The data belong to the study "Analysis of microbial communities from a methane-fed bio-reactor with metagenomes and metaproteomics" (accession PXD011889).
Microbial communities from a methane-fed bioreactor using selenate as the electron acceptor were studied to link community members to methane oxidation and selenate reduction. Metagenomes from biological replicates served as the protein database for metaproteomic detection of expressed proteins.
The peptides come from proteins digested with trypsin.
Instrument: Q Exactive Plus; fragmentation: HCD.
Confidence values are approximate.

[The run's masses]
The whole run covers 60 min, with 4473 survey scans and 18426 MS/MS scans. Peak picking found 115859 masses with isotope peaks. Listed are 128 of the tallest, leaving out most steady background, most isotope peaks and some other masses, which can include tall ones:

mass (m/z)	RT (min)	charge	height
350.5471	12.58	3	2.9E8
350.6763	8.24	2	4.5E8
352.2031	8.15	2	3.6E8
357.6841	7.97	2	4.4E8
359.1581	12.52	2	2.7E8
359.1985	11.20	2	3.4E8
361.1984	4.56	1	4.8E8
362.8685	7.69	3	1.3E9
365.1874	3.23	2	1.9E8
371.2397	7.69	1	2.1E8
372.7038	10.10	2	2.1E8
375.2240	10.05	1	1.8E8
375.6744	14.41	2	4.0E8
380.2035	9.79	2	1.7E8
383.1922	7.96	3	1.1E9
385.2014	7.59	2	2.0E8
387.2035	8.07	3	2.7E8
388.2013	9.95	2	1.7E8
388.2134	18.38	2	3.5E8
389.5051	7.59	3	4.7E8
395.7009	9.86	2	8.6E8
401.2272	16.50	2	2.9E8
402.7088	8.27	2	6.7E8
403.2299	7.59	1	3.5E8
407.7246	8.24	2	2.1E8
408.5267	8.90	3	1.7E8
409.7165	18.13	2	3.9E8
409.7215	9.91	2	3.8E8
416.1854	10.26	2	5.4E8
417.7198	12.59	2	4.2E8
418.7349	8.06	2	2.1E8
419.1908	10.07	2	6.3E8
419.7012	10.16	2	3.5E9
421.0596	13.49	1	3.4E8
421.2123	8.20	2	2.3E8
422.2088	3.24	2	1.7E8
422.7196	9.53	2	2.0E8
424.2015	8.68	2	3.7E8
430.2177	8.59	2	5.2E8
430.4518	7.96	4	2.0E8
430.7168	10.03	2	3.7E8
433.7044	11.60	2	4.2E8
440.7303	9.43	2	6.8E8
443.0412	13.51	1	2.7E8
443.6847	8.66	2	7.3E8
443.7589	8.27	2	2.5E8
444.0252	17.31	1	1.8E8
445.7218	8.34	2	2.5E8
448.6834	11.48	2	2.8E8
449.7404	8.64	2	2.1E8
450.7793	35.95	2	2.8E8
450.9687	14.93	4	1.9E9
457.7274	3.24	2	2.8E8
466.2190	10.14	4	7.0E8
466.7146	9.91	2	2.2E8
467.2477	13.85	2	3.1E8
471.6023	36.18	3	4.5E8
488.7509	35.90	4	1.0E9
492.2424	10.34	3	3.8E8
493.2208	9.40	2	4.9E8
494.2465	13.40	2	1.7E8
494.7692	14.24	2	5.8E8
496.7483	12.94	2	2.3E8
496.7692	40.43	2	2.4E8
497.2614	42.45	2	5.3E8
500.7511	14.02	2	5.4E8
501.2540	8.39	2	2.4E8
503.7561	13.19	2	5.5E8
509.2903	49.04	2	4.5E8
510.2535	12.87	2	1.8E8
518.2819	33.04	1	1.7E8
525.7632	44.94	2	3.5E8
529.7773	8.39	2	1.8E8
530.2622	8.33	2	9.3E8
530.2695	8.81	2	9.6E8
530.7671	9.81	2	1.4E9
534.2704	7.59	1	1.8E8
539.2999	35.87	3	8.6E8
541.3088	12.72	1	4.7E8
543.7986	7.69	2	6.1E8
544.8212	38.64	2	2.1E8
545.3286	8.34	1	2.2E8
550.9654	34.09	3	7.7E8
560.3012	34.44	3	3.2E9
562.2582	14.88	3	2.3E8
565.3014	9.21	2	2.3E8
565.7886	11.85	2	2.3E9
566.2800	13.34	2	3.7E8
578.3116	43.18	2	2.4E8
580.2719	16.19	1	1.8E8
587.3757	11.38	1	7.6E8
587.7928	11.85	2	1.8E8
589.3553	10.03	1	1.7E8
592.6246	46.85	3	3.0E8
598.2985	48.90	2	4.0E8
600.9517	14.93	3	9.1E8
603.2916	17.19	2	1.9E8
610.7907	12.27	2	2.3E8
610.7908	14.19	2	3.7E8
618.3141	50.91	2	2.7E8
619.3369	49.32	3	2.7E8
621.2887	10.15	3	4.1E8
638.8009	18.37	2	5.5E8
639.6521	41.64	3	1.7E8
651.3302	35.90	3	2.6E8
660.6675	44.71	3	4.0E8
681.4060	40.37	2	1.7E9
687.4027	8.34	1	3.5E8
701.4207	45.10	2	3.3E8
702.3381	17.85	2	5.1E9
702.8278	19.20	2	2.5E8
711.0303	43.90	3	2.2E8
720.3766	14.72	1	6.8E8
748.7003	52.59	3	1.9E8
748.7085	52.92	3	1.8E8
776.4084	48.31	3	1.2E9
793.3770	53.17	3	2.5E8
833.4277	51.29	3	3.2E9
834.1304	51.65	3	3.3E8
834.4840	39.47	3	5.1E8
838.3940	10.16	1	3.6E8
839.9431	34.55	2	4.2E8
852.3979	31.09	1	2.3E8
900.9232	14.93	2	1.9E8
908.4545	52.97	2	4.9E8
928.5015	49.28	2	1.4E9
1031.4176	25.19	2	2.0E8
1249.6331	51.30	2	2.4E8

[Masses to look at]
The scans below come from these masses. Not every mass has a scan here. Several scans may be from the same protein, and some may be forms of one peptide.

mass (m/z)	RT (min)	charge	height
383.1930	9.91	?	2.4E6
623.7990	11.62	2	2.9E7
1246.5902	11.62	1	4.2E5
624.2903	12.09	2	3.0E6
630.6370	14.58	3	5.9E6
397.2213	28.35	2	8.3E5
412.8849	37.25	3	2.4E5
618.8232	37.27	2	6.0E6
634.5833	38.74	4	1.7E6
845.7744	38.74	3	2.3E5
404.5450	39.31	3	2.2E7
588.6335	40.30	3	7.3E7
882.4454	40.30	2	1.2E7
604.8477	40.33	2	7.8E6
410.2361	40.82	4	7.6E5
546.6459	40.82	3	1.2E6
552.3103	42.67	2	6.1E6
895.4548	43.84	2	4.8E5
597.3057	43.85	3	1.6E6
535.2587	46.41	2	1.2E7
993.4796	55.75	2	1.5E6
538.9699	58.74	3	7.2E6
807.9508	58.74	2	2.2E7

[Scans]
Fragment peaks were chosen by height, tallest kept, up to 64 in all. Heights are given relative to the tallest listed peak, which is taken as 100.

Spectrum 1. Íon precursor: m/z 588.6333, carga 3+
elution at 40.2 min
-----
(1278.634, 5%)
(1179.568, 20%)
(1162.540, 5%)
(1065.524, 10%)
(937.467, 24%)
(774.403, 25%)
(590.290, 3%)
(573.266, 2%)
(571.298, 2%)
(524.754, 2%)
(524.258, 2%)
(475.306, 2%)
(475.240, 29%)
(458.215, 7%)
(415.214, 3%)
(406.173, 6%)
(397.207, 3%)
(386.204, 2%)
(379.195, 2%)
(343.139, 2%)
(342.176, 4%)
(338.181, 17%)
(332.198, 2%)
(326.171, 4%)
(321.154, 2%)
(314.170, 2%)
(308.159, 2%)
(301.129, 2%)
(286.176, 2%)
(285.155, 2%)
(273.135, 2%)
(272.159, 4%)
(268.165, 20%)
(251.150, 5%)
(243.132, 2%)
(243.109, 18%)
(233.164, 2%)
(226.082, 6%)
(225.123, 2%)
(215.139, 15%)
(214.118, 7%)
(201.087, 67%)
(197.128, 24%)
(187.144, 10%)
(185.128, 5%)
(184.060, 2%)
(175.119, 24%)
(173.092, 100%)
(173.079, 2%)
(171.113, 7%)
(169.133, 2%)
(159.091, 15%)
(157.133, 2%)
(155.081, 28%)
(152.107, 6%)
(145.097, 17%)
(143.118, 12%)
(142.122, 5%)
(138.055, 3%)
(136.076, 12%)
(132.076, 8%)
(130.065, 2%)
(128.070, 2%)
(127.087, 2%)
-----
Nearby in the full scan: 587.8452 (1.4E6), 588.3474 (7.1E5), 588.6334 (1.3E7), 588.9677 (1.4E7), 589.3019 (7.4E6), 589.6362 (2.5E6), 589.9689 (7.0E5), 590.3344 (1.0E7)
Top hit: AELTAVNQYWLHYR
ID confidence: very high
Not ruled out: none in contention
Source protein: Bacterioferritin (bfr, A0A3G8M880, Methylocystis rosea)
Peaks accounted for: a2 (173.092), b2 (201.087), y3 (475.240), y5 (774.403), internal LT-H2O (197.128), y6 (937.467), y1 (175.119), y8 (1179.568), internal NQ (243.109), y2 (338.181), immonium W (159.091), internal LT (215.139), internal AV-CO (143.118), immonium Y (136.076), internal LT-CO (187.144), y7 (1065.524), internal AV (171.113), internal VN (214.118), y3-NH3 (458.215), internal NQY (406.173), y8-NH3 (1162.540), internal LH (251.150), y9 (1278.634), internal TAV (272.159), internal VNQ (342.176), b4-H2O (397.207), y8 2+ (590.290), b4 (415.214), internal HY (301.129), internal AVN (285.155), a3 (286.176), internal EL (243.132), y7-NH3 2+ (524.754), y2-NH3 (321.154), y5-NH3 2+ (379.195), internal HY-CO (273.135), internal TAVN (386.204), y4-NH3 (571.298), internal EL-H2O (225.123), b3 (314.170)

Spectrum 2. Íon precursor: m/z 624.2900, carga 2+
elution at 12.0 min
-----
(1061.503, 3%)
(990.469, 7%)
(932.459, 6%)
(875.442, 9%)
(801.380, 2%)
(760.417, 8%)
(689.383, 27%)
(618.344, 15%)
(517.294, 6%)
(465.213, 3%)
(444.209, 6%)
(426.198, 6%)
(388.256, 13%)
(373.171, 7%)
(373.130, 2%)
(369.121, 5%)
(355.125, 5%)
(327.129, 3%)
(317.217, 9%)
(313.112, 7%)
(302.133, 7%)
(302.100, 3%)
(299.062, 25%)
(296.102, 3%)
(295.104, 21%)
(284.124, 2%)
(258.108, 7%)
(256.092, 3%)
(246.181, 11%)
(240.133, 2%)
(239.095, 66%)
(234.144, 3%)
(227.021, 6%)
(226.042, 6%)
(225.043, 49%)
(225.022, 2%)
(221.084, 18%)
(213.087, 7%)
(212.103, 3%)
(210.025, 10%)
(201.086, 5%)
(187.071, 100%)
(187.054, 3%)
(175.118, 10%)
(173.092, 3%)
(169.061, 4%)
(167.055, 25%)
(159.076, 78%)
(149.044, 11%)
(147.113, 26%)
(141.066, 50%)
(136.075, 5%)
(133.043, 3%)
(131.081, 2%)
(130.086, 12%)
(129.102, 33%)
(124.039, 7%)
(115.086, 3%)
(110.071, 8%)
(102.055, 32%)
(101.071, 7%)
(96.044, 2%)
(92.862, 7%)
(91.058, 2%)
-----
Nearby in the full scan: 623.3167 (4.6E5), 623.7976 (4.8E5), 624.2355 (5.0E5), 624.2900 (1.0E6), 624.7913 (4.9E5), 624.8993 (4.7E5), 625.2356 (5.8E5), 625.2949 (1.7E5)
Top hit: GEEGN[Deamidated]AATEAAVK
ID confidence: very high
Not ruled out: none in contention
Source protein: Serine hydroxymethyltransferase (glyA, A0A3G8M4P7, Methylocystis rosea)
Peaks accounted for: b2 (187.071), a2 (159.076), y1-H2O (129.102), immonium E (102.055), y7 (689.383), y1 (147.113), y6 (618.344), y4 (388.256), y1-NH3 (130.086), y2 (246.181), y9 (875.442), y3 (317.217), y8 (760.417), internal N[Deamidated]AA (258.108), internal AATE (373.171), internal ATE (302.133), y5 (517.294), y10 (932.459), b4-H2O (355.125), b2-H2O (169.061), internal EGN[Deamidated] (302.100), y11 (1061.503), b4 (373.130), internal ATE-H2O (284.124)

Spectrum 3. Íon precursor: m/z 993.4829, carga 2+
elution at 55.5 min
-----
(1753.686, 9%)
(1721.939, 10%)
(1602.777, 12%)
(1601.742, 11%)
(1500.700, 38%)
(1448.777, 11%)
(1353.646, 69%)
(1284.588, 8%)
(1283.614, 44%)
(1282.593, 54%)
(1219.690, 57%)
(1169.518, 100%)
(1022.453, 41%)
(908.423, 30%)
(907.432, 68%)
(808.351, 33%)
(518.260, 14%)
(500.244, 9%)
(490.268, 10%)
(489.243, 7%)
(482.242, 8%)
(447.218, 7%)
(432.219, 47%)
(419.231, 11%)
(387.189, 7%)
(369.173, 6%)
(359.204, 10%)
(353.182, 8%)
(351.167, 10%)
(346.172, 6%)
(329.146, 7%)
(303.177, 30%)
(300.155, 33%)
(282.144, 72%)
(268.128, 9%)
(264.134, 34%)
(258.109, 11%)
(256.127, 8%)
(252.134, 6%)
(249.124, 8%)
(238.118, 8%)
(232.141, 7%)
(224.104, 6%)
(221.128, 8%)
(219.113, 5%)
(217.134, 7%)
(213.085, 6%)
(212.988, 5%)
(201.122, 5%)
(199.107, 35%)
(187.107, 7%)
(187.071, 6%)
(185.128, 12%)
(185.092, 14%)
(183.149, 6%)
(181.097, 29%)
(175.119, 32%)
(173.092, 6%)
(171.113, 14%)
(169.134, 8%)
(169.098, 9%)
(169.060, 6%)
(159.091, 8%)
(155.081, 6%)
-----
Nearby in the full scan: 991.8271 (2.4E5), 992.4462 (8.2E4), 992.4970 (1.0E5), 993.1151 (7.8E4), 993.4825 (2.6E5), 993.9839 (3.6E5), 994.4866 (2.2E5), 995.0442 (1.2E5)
Top hit: VSPTTFAIFDVFNDEAGR
ID confidence: very high
Not ruled out: none in contention
Source protein: Antibiotic biosynthesis monooxygenase (EHO51_20245, A0A3G8MEF3, Methylocystis rosea)
Peaks accounted for: y10 (1169.518), internal PTT-H2O (282.144), y12 (1353.646), y8 (907.432), y11 (1282.593), y4 (432.219), y9 (1022.453), y13 (1500.700), internal PT (199.107), y7 (808.351), internal PTT (300.155), y1 (175.119), y3 (303.177), internal PT-H2O (181.097), internal PT-CO (171.113), internal SP (185.092), internal PTTFA (518.260), internal AI (185.128), internal EAG (258.109), y14 (1601.742), b2-H2O (169.098), internal TF-CO (221.128), internal TF (249.124), b2 (187.107), internal SPTT (387.189), y2 (232.141), internal FA (219.113)

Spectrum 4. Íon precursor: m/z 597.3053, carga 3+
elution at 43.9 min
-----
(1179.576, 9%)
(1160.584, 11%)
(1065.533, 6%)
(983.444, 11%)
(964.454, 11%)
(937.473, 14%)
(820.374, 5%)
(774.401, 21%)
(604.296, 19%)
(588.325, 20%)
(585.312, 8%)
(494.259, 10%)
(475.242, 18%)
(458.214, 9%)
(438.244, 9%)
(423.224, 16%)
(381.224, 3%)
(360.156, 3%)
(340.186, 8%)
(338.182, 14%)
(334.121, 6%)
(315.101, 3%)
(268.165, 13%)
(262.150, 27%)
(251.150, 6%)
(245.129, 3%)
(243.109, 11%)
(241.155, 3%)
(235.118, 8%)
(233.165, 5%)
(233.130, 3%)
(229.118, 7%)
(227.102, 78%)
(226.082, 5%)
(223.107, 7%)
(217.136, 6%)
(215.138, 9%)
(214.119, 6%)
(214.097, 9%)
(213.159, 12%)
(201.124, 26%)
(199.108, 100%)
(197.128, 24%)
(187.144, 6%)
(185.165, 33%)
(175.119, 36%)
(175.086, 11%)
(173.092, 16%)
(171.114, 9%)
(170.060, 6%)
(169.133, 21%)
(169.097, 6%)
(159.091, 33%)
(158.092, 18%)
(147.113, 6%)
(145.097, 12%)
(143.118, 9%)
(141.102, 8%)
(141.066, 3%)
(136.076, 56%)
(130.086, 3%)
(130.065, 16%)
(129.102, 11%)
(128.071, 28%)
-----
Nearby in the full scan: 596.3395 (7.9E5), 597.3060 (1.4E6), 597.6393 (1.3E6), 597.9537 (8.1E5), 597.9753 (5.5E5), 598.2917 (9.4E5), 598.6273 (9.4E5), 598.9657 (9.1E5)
Against scan 1, the neutral mass is about 26.02 Da heavier. Recurring here: scan 1's y1, y2, y3, y5, y6, y7 and y8. Shifted by that mass: that scan's b2 to 227.102, b3 to 340.186.
Top hit: [Delta:H(2)C(2)]-AELTAVNQYWLHYR
ID confidence: high
Not ruled out: none in contention
Source protein: Bacterioferritin (bfr, A0A3G8M880, Methylocystis rosea)
Peaks accounted for: a2 (199.108), b2 (227.102), immonium Y (136.076), y1 (175.119), immonium W (159.091), internal LT-H2O (197.128), y5 (774.401), y4 (588.325), y3 (475.242), y1-NH3 (158.092), b4-H2O (423.224), internal TA (173.092), y2 (338.182), y6 (937.473), internal TA-CO (145.097), internal NQ (243.109), b5-H2O (494.259), internal LT (215.138), internal AV (171.114), internal AV-CO (143.118), y8 (1179.576), y3-NH3 (458.214), b3 (340.186), internal LT-CO (187.144), internal VN (214.119), y7 (1065.533), internal LH (251.150)

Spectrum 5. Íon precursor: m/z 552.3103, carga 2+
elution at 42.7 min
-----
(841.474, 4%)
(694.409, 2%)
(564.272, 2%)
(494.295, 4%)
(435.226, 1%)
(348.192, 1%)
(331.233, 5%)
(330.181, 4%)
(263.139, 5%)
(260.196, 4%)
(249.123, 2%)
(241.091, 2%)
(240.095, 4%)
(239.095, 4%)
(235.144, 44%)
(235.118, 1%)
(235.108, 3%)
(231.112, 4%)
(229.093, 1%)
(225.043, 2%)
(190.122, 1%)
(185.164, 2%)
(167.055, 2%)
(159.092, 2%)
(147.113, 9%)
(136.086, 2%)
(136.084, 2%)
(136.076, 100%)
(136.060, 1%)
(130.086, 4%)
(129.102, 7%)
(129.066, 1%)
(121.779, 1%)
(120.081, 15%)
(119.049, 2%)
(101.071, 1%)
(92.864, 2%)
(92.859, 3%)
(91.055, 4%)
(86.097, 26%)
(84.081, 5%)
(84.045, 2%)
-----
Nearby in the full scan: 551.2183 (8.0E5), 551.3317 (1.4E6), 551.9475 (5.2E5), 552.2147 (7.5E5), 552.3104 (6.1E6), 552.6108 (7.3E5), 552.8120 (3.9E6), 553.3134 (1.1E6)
Top hit: YVFTVYALK
ID confidence: very high
Not ruled out: none in contention
Source protein: Kinase inhibitor (LMG27198_07180, A0A9W6GRT8, Methylocystis echinoides)
Peaks accounted for: immonium Y (136.076), a2 (235.144), immonium L/I (86.097), immonium F (120.081), y1 (147.113), y1-H2O (129.102), immonium K-NH3 (84.081), b2 (263.139), y3 (331.233), internal FT-H2O (231.112), y2 (260.196), y7 (841.474), y1-NH3 (130.086), y4 (494.295), internal VFT-H2O (330.181), internal YA (235.108), internal FT (249.123), y6 (694.409), internal VFT (348.192)

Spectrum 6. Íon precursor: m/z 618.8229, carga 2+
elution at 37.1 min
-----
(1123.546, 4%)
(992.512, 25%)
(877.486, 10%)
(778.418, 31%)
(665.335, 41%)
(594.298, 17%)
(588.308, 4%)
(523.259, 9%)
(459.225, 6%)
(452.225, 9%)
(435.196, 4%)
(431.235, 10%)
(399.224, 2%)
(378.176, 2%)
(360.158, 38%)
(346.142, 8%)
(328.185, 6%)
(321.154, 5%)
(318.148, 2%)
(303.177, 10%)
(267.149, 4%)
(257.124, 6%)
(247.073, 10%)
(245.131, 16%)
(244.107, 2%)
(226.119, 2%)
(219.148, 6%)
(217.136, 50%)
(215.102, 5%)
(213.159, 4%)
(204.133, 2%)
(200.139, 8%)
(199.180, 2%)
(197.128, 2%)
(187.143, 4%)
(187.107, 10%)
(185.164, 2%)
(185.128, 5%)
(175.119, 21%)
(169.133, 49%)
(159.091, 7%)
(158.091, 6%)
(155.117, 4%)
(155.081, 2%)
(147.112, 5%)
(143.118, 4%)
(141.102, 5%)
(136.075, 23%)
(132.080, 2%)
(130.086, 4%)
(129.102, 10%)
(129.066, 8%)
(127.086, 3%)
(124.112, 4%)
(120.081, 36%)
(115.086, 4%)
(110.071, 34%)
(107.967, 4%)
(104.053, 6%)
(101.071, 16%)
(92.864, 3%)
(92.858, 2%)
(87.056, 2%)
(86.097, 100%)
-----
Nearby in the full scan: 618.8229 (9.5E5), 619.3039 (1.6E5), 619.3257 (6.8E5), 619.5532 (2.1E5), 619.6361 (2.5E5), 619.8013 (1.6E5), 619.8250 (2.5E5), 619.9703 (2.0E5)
Top hit: IMDVIAAAGGYR
ID confidence: very high
Not ruled out: none in contention
Source protein: Polysaccharide export protein (F7D13_11145, A0ABX6ELM6, Methylocystis rosea)
Peaks accounted for: immonium L/I (86.097), a2 (217.136), y7 (665.335), b3 (360.158), y8 (778.418), y10 (992.512), immonium Y (136.075), y1 (175.119), y6 (594.298), internal AG-CO (101.071), b2 (245.131), internal DV-CO (187.107), internal MD (247.073), y9 (877.486), y4 (452.225), y5 (523.259), internal MDV (346.142), internal AG (129.066), immonium M (104.053), internal AAGG (257.124), y1-NH3 (158.091), internal DVI (328.185), b4 (459.225), y2-NH3 (321.154), internal IA (185.128), internal DV (215.102), y4-NH3 (435.196), y11 (1123.546), internal VI (213.159), internal VI-CO (185.164), y3-NH3 (378.176), internal DVIA (399.224)

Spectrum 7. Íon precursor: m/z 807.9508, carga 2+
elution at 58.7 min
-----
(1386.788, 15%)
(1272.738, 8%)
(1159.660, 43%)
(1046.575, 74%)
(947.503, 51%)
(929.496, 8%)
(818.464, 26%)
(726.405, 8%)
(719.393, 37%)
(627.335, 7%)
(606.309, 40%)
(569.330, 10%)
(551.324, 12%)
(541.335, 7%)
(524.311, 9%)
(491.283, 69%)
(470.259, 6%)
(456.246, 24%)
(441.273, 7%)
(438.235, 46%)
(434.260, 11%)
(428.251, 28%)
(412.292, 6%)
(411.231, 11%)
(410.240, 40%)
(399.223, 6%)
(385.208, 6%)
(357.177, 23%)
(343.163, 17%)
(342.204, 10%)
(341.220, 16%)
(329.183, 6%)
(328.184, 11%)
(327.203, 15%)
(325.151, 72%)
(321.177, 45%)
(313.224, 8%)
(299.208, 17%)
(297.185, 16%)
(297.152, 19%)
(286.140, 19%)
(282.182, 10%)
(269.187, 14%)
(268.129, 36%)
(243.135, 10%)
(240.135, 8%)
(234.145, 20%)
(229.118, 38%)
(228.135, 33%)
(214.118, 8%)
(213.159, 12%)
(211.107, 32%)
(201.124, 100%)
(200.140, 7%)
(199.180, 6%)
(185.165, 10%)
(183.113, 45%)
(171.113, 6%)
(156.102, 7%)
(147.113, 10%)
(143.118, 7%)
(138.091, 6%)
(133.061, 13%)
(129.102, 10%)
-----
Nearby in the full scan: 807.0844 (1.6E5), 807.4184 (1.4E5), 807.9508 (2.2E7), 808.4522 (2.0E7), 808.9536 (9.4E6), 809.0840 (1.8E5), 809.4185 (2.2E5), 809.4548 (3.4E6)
Top hit: Q[Deamidated]VGGLIVEVLDGLSSK
ID confidence: very high
Not ruled out: none in contention
Source protein: a variant or close relative of Serine hydroxymethyltransferase (glyA, A0A3G8M4P7, Methylocystis rosea)
Peaks accounted for: a2 (201.124), y10 (1046.575), b4-H2O (325.151), y5 (491.283), y9 (947.503), b5-H2O (438.235), y3 (321.177), y11 (1159.660), y6 (606.309), b2 (229.118), y7 (719.393), b3-H2O (268.129), internal GGL (228.135), b2-H2O (211.107), a5 (428.251), y8 (818.464), b5 (456.246), y2 (234.145), b3 (286.140), b4 (343.163), internal GGLI (341.220), y14 (1386.788), internal VGGL (327.203), b6-H2O (551.324), internal IV (213.159), internal VEV (328.184), y4 (434.260), internal IV-CO (185.165), internal IVE (342.204), y1-H2O (129.102), b6 (569.330), y1 (147.113), y9-H2O (929.496), y12 (1272.738), internal VGG (214.118), internal IVEV (441.273), a6 (541.335), internal GL-CO (143.118), internal LDGL (399.223), internal VLDG (385.208), internal GL (171.113)

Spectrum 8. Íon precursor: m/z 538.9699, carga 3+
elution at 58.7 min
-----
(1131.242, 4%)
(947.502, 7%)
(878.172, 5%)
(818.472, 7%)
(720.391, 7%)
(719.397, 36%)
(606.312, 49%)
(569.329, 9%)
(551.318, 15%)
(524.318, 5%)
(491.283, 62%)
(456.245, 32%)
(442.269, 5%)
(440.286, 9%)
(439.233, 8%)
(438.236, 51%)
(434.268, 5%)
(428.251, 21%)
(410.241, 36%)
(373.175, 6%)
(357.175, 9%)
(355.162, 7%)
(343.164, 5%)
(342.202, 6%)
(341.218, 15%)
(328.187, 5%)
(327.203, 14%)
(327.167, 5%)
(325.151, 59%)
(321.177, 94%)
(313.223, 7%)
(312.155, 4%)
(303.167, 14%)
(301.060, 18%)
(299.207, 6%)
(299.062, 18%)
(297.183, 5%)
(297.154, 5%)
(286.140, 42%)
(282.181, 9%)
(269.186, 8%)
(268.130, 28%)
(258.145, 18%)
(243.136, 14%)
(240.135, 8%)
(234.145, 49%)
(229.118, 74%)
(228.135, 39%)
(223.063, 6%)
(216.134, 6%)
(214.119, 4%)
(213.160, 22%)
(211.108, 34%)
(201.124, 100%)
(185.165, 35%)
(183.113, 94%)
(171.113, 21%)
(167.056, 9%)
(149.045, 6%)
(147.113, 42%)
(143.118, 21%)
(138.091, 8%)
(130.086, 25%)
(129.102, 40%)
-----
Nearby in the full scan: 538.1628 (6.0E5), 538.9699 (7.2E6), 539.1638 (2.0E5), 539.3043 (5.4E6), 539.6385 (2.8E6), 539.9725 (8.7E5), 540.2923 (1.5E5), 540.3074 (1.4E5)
The same neutral mass as scan 7, at another charge and at about the same time. Shared peaks include that scan's b6, y1, y2, y3, y5, y6, y7 and y9.
Top hit: Q[Deamidated]VGGLIVEVLDGLSSK
ID confidence: very high
Not ruled out: none in contention
Source protein: a variant or close relative of Serine hydroxymethyltransferase (glyA, A0A3G8M4P7, Methylocystis rosea)
Peaks accounted for: a2 (201.124), y3 (321.177), b2 (229.118), y5 (491.283), b4-H2O (325.151), b5-H2O (438.236), y6 (606.312), y2 (234.145), b3 (286.140), y1 (147.113), y1-H2O (129.102), internal GGL (228.135), y7 (719.397), internal IV-CO (185.165), b2-H2O (211.108), b5 (456.245), b3-H2O (268.130), y1-NH3 (130.086), internal IV (213.160), a5 (428.251), internal GL (171.113), internal GL-CO (143.118), a3 (258.145), internal GGLI (341.218), b6-H2O (551.318), y3-H2O (303.167), internal VGGL (327.203), b6 (569.329), y9 (947.502), internal IVE (342.202), y2-H2O (216.134), b4 (343.164), internal VEV (328.187), internal VGG (214.119)

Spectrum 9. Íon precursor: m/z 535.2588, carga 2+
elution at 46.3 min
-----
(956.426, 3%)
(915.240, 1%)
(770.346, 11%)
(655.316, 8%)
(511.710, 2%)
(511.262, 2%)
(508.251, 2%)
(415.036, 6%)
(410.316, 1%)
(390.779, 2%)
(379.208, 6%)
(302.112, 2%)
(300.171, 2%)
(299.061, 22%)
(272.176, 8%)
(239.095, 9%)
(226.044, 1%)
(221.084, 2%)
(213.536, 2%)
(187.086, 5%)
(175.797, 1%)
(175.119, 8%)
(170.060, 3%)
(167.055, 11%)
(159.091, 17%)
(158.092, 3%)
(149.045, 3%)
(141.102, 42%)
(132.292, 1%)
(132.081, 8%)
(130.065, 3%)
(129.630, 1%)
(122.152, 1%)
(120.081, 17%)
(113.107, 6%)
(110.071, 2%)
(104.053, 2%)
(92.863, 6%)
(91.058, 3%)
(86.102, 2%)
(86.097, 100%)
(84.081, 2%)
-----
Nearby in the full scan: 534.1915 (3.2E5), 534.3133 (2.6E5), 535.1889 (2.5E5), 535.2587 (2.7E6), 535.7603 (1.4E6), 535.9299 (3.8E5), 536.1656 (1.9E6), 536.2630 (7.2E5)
Top hit: IWDFEGFR
ID confidence: very high
Not ruled out: none in contention
Source protein: Serine hydroxymethyltransferase (glyA, A0A3G8M4P7, Methylocystis rosea)
Peaks accounted for: immonium L/I (86.097), immonium W (159.091), immonium F (120.081), y6 (770.346), y5 (655.316), a2 (272.176), y1 (175.119), y3 (379.208), y7 (956.426), y1-NH3 (158.092), b2 (300.171), internal WD (302.112), y4 (508.251)

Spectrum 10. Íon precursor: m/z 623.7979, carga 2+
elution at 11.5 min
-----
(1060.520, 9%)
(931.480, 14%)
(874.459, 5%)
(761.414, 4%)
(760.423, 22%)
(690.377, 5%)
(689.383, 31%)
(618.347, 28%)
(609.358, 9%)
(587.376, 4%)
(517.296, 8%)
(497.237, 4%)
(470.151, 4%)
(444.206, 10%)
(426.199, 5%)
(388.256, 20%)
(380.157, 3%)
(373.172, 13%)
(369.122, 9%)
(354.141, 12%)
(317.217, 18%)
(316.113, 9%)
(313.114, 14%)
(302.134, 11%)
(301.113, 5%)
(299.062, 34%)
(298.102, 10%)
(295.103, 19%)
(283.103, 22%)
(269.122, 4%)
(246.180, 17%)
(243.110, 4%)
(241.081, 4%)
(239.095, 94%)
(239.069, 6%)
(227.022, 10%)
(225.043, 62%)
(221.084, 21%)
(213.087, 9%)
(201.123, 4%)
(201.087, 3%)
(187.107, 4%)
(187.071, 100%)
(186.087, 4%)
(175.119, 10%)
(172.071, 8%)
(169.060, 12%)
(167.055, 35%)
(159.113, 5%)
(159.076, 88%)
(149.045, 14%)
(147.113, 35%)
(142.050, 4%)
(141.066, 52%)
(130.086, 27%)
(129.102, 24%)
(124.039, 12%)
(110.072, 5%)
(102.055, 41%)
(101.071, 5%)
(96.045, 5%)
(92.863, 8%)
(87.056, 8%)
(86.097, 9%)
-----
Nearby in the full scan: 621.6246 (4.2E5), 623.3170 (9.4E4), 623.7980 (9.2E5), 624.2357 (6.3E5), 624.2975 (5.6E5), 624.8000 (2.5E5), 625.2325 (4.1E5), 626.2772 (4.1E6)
Against scan 2, this peptide measures about 0.98 Da lighter. Recurring here: scan 2's y1, y2, y3, y4, y5, y6, y7 and y8. Shifted by that mass: that scan's y9 to 874.459, y10 to 931.480, y11 to 1060.520.
Top hit: GEEGNAATEAAVK
ID confidence: very high
Not ruled out: none in contention
Source protein: Serine hydroxymethyltransferase (glyA, A0A3G8M4P7, Methylocystis rosea)
Peaks accounted for: b2 (187.071), a2 (159.076), immonium E (102.055), y1 (147.113), y7 (689.383), y6 (618.347), y1-NH3 (130.086), y1-H2O (129.102), internal EGN-H2O (283.103), y8 (760.423), y4 (388.256), y3 (317.217), y2 (246.180), y10 (931.480), internal AATE (373.172), b2-H2O (169.060), internal ATE (302.134), b3-H2O (298.102), b3 (316.113), y11 (1060.520), immonium N (87.056), y5 (517.296), internal GN (172.071), y9 (874.459), internal EGN (301.113), internal NA (186.087), b5-NH3 (470.151), internal GNA (243.110), internal EA (201.087)

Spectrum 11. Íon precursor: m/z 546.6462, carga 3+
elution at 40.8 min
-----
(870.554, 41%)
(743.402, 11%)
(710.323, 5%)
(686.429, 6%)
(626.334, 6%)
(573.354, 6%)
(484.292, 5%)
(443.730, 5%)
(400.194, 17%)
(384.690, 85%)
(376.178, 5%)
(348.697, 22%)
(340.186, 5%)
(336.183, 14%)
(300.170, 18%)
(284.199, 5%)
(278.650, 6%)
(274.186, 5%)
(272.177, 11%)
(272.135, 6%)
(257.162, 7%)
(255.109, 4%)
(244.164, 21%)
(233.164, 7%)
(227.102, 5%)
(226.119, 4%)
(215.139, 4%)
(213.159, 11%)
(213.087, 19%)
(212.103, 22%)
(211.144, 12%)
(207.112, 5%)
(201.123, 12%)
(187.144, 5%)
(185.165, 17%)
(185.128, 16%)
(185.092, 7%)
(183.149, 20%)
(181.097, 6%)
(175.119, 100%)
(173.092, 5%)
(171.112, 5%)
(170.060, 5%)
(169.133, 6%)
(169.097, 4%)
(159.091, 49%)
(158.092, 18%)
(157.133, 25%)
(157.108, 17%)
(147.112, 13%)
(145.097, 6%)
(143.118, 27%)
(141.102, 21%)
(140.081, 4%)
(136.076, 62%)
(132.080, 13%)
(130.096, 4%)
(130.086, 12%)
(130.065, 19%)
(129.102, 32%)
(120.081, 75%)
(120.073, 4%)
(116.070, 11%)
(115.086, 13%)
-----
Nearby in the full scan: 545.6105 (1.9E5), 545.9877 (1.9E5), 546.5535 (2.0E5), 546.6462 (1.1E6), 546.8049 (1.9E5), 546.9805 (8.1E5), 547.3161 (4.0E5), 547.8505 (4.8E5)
Top hit: RQDRPN[Deamidated]AILWLVR
ID confidence: very high
Not ruled out: none in contention
Source protein: Cytoplasmic protein (LMG27198_27740, A0A9W6GVI0, Methylocystis echinoides)
Peaks accounted for: y1 (175.119), b6 2+ (384.690), immonium W (159.091), y7 (870.554), y1-NH3 (158.092), b3 (400.194), y1-H2O (157.108), y2-NH3 (257.162), b4 2+ (278.650), y4 (573.354), b10 2+ (626.334), y5 (686.429), internal AILW (484.292), b6-NH3 2+ (376.178), y2 (274.186)

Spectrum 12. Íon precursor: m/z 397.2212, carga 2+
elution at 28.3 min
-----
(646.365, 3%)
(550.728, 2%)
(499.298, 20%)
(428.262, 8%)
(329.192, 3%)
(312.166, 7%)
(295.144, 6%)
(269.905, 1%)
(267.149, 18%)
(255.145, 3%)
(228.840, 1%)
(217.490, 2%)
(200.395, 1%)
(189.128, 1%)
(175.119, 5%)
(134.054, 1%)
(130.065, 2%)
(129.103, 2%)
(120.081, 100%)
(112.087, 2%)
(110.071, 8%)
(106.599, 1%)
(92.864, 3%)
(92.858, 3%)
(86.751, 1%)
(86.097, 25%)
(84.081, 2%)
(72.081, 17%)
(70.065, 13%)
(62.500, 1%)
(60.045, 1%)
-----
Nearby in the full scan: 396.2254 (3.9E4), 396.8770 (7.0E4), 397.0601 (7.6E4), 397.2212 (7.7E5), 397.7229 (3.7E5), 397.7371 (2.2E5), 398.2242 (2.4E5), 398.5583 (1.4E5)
Top hit: FFGVAPR
ID confidence: very low
Not ruled out: none in contention
Source protein: AraC family transcriptional regulator (EA661_10550, A0A4Q8LKJ5, Pseudoxanthomonas winnipegensis), if the peptide is right
Peaks accounted for: immonium F (120.081), y5 (499.298), a2 (267.149), immonium V (72.081), immonium P (70.065), b2 (295.144), y1 (175.119), y6 (646.365), y2-NH3 (255.145), immonium R-NH3 (112.087)

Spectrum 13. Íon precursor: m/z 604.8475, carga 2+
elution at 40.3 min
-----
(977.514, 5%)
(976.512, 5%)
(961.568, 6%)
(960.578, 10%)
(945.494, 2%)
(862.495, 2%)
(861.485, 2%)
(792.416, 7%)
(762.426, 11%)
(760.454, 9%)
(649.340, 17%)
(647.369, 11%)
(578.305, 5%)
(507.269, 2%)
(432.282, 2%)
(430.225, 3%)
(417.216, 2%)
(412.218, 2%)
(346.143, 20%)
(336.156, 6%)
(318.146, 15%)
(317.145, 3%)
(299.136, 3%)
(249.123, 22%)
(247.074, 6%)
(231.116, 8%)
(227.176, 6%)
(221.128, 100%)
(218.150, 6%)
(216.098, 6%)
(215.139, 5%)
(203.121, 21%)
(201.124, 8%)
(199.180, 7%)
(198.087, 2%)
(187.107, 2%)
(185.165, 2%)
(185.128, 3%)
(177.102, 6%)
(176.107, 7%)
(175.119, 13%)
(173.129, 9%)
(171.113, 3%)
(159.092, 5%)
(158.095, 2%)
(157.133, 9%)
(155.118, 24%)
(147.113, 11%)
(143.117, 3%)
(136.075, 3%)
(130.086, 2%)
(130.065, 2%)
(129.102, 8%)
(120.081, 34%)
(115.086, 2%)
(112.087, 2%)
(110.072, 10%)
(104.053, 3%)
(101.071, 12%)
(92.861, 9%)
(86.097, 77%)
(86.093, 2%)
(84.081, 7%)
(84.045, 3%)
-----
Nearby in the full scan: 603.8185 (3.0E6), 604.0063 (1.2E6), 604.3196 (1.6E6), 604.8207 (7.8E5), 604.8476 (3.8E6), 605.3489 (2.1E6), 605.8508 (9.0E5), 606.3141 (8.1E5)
Top hit: TFSLITNTLAK
ID confidence: very high
Not ruled out: none in contention
Source protein: M3 family oligoendopeptidase (F7D13_13040, A0ABX6EJC2, Methylocystis rosea)
Peaks accounted for: a2 (221.128), immonium L/I (86.097), immonium F (120.081), b2 (249.123), b3-H2O (318.146), y6 (647.369), y1 (147.113), y9 (960.578), internal LA-CO (157.133), y7 (760.454), y2-NH3 (201.124), b2-H2O (231.116), y1-H2O (129.102), internal LI-CO (199.180), immonium K-NH3 (84.081), y2 (218.150), internal LI (227.176), b3 (336.156), internal TN (216.098), internal IT (215.139), internal TNT (317.145), internal LA (185.128), internal TNT-H2O (299.136), internal TN-H2O (198.087), y1-NH3 (130.086), y4 (432.282)

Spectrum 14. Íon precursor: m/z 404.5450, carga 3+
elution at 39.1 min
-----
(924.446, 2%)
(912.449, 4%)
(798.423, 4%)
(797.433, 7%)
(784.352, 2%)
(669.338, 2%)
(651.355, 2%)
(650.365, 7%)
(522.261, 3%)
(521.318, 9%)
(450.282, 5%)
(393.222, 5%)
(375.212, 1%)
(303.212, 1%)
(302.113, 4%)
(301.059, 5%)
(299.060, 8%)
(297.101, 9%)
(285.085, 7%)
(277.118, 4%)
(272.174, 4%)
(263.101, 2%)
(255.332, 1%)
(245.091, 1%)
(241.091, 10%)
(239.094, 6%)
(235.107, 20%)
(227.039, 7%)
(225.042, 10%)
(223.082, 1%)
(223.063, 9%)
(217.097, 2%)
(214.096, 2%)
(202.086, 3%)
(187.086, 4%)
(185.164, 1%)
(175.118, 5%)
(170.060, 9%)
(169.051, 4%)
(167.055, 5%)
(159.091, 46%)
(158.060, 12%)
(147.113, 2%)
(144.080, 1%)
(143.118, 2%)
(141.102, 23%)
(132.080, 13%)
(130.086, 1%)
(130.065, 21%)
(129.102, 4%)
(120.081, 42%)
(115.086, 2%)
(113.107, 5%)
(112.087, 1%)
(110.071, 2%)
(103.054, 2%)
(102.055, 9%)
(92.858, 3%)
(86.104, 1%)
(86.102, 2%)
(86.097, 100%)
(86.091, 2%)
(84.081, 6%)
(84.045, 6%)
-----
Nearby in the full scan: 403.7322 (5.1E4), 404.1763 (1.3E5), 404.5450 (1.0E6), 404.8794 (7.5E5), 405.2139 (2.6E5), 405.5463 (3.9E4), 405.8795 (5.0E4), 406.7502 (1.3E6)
Top hit: IWDFEAFRK
ID confidence: very high
Not ruled out: none in contention
Source protein: a variant or close relative of Serine hydroxymethyltransferase (glyA, A0A3G8M4P7, Methylocystis rosea)
Peaks accounted for: immonium L/I (86.097), immonium W (159.091), immonium F (120.081), internal DF-CO (235.107), y4 (521.318), immonium E (102.055), y6 (797.433), y5 (650.365), immonium E-H2O (84.045), immonium K-NH3 (84.081), y3 (450.282), a2 (272.174), y1-H2O (129.102), y7 (912.449), internal WD (302.113), internal FE (277.118), y1 (147.113), internal DF (263.101), internal AFR (375.212), y1-NH3 (130.086), y2 (303.212), immonium R-NH3 (112.087)

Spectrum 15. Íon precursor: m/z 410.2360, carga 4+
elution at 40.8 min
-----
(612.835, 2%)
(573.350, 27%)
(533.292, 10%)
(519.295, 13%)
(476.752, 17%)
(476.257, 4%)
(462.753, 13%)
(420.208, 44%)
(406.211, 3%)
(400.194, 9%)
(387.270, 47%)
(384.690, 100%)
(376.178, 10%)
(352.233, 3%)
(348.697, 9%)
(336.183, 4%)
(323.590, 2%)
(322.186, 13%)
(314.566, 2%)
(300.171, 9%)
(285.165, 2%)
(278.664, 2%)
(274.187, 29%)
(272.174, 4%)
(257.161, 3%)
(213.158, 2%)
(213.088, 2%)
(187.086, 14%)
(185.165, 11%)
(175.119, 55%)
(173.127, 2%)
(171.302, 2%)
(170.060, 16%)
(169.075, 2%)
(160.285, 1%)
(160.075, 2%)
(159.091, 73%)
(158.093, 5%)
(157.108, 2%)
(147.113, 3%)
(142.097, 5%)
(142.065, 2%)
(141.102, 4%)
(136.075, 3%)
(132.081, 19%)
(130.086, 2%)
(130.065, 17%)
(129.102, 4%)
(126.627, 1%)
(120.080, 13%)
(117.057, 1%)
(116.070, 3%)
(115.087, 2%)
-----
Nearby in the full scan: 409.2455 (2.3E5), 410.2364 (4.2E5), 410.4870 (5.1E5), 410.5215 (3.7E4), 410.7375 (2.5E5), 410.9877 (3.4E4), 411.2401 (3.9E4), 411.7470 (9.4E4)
Same neutral mass as scan 11, in a different charge state and at about the same time. Recurring here: scan 11's b3, b6 2+, y1, y2 and y4.
Top hit: RQDRPN[Deamidated]AILWLVR
ID confidence: high
Not ruled out: none in contention
Source protein: Cytoplasmic protein (LMG27198_27740, A0A9W6GVI0, Methylocystis echinoides)
Peaks accounted for: b6 2+ (384.690), immonium W (159.091), y1 (175.119), y3 (387.270), b7 2+ (420.208), y2 (274.187), y4 (573.350), b8 2+ (476.752), internal LV-CO (185.165), b9 2+ (533.292), b6-NH3 2+ (376.178), b3 (400.194), internal LW (300.171), y1-NH3 (158.093), internal LW-CO (272.174), y2-NH3 (257.161), y4-NH3 2+ (278.664), internal PN[Deamidated] (213.088), b2 (285.165), internal LV (213.158), y1-H2O (157.108)

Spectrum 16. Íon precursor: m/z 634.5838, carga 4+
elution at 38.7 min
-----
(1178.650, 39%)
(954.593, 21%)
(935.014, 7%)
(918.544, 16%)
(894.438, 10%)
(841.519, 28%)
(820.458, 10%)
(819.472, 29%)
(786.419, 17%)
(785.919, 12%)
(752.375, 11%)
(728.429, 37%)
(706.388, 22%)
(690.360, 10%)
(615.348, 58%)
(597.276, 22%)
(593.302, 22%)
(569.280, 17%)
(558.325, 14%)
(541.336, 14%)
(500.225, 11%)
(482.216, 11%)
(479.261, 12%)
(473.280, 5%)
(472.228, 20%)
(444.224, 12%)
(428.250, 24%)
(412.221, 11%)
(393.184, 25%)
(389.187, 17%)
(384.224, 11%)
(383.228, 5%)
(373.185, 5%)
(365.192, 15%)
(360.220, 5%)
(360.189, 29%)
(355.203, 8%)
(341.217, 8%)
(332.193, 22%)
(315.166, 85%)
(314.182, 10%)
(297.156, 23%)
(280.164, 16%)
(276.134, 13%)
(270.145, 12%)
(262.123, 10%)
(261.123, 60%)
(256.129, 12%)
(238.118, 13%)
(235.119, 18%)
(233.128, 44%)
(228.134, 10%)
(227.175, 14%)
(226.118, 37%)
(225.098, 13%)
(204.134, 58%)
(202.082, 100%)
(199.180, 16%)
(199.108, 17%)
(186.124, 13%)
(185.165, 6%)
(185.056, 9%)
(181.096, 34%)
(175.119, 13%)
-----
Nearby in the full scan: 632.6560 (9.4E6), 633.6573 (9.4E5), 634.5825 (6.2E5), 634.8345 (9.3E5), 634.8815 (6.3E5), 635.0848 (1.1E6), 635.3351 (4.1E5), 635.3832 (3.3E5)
Top hit: APGAFSHPTVPSAHPYVLLNFQGK
ID confidence: very high
Not ruled out: none in contention
Source protein: M3 family oligoendopeptidase (F7D13_13040, A0ABX6EJC2, Methylocystis rosea)
Peaks accounted for: y3-NH3 (315.166), y2 (204.134), y10 (1178.650), b3 (226.118), y7 (819.472), internal PYV (360.189), b4 (297.156), y6 (706.388), y3 (332.193), y5 (593.302), internal PGAFSH (597.276), y14 2+ isotope (786.419), y8 (918.544), y2-H2O (186.124), internal GAF (276.134), internal PSA-H2O (238.118), y14 2+ (785.919), y4 (479.261), internal PSA (256.129), b5 (444.224), y3-H2O (314.182), internal LLN (341.217), internal PGAF (373.185)

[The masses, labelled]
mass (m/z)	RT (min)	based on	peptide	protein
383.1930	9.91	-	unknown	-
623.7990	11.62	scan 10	GEEGNAATEAAVK	glyA
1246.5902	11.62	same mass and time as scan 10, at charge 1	GEEGNAATEAAVK	glyA
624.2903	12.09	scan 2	GEEGN[Deamidated]AATEAAVK	glyA
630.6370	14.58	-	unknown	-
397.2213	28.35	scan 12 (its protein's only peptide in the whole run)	FFGVAPR (only a guess)	AraC family transcriptional regulator (A0A4Q8LKJ5), if the peptide is right (rests on one peptide)
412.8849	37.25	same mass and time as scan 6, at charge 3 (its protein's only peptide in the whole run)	IMDVIAAAGGYR	Polysaccharide export protein (A0ABX6ELM6) (rests on one peptide)
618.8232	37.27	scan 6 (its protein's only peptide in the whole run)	IMDVIAAAGGYR	Polysaccharide export protein (A0ABX6ELM6) (rests on one peptide)
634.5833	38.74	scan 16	APGAFSHPTVPSAHPYVLLNFQGK	M3 family oligoendopeptidase (A0ABX6EJC2)
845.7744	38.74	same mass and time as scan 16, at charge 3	APGAFSHPTVPSAHPYVLLNFQGK	M3 family oligoendopeptidase (A0ABX6EJC2)
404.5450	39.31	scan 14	IWDFEAFRK	a variant or close relative of glyA
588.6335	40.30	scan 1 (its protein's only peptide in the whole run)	AELTAVNQYWLHYR	bfr (rests on one peptide)
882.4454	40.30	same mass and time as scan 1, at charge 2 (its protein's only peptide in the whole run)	AELTAVNQYWLHYR	bfr (rests on one peptide)
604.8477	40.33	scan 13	TFSLITNTLAK	M3 family oligoendopeptidase (A0ABX6EJC2)
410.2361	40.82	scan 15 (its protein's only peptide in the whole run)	RQDRPN[Deamidated]AILWLVR	Cytoplasmic protein (A0A9W6GVI0) (rests on one peptide)
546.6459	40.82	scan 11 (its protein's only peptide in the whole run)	RQDRPN[Deamidated]AILWLVR	Cytoplasmic protein (A0A9W6GVI0) (rests on one peptide)
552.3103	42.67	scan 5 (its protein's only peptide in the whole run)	YVFTVYALK	Kinase inhibitor (A0A9W6GRT8) (rests on one peptide)
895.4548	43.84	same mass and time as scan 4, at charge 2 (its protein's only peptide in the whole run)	[Delta:H(2)C(2)]-AELTAVNQYWLHYR	bfr (rests on one peptide)
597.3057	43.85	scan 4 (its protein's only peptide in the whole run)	[Delta:H(2)C(2)]-AELTAVNQYWLHYR	bfr (rests on one peptide)
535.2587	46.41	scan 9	IWDFEGFR	glyA
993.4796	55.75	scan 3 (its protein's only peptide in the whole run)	VSPTTFAIFDVFNDEAGR	Antibiotic biosynthesis monooxygenase (A0A3G8MEF3) (rests on one peptide)
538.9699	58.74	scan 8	Q[Deamidated]VGGLIVEVLDGLSSK	a variant or close relative of glyA
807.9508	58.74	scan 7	Q[Deamidated]VGGLIVEVLDGLSSK	a variant or close relative of glyA

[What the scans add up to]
- Scans 2, 7, 8, 9, 10 and 14: 4 peptides of Serine hydroxymethyltransferase (glyA, A0A3G8M4P7, Methylocystis rosea) or of its close relatives.
- Scans 13 and 16: 2 peptides of M3 family oligoendopeptidase (F7D13_13040, A0ABX6EJC2, Methylocystis rosea). These scans cover residues 242-252 and 371-394 of its 612 residues.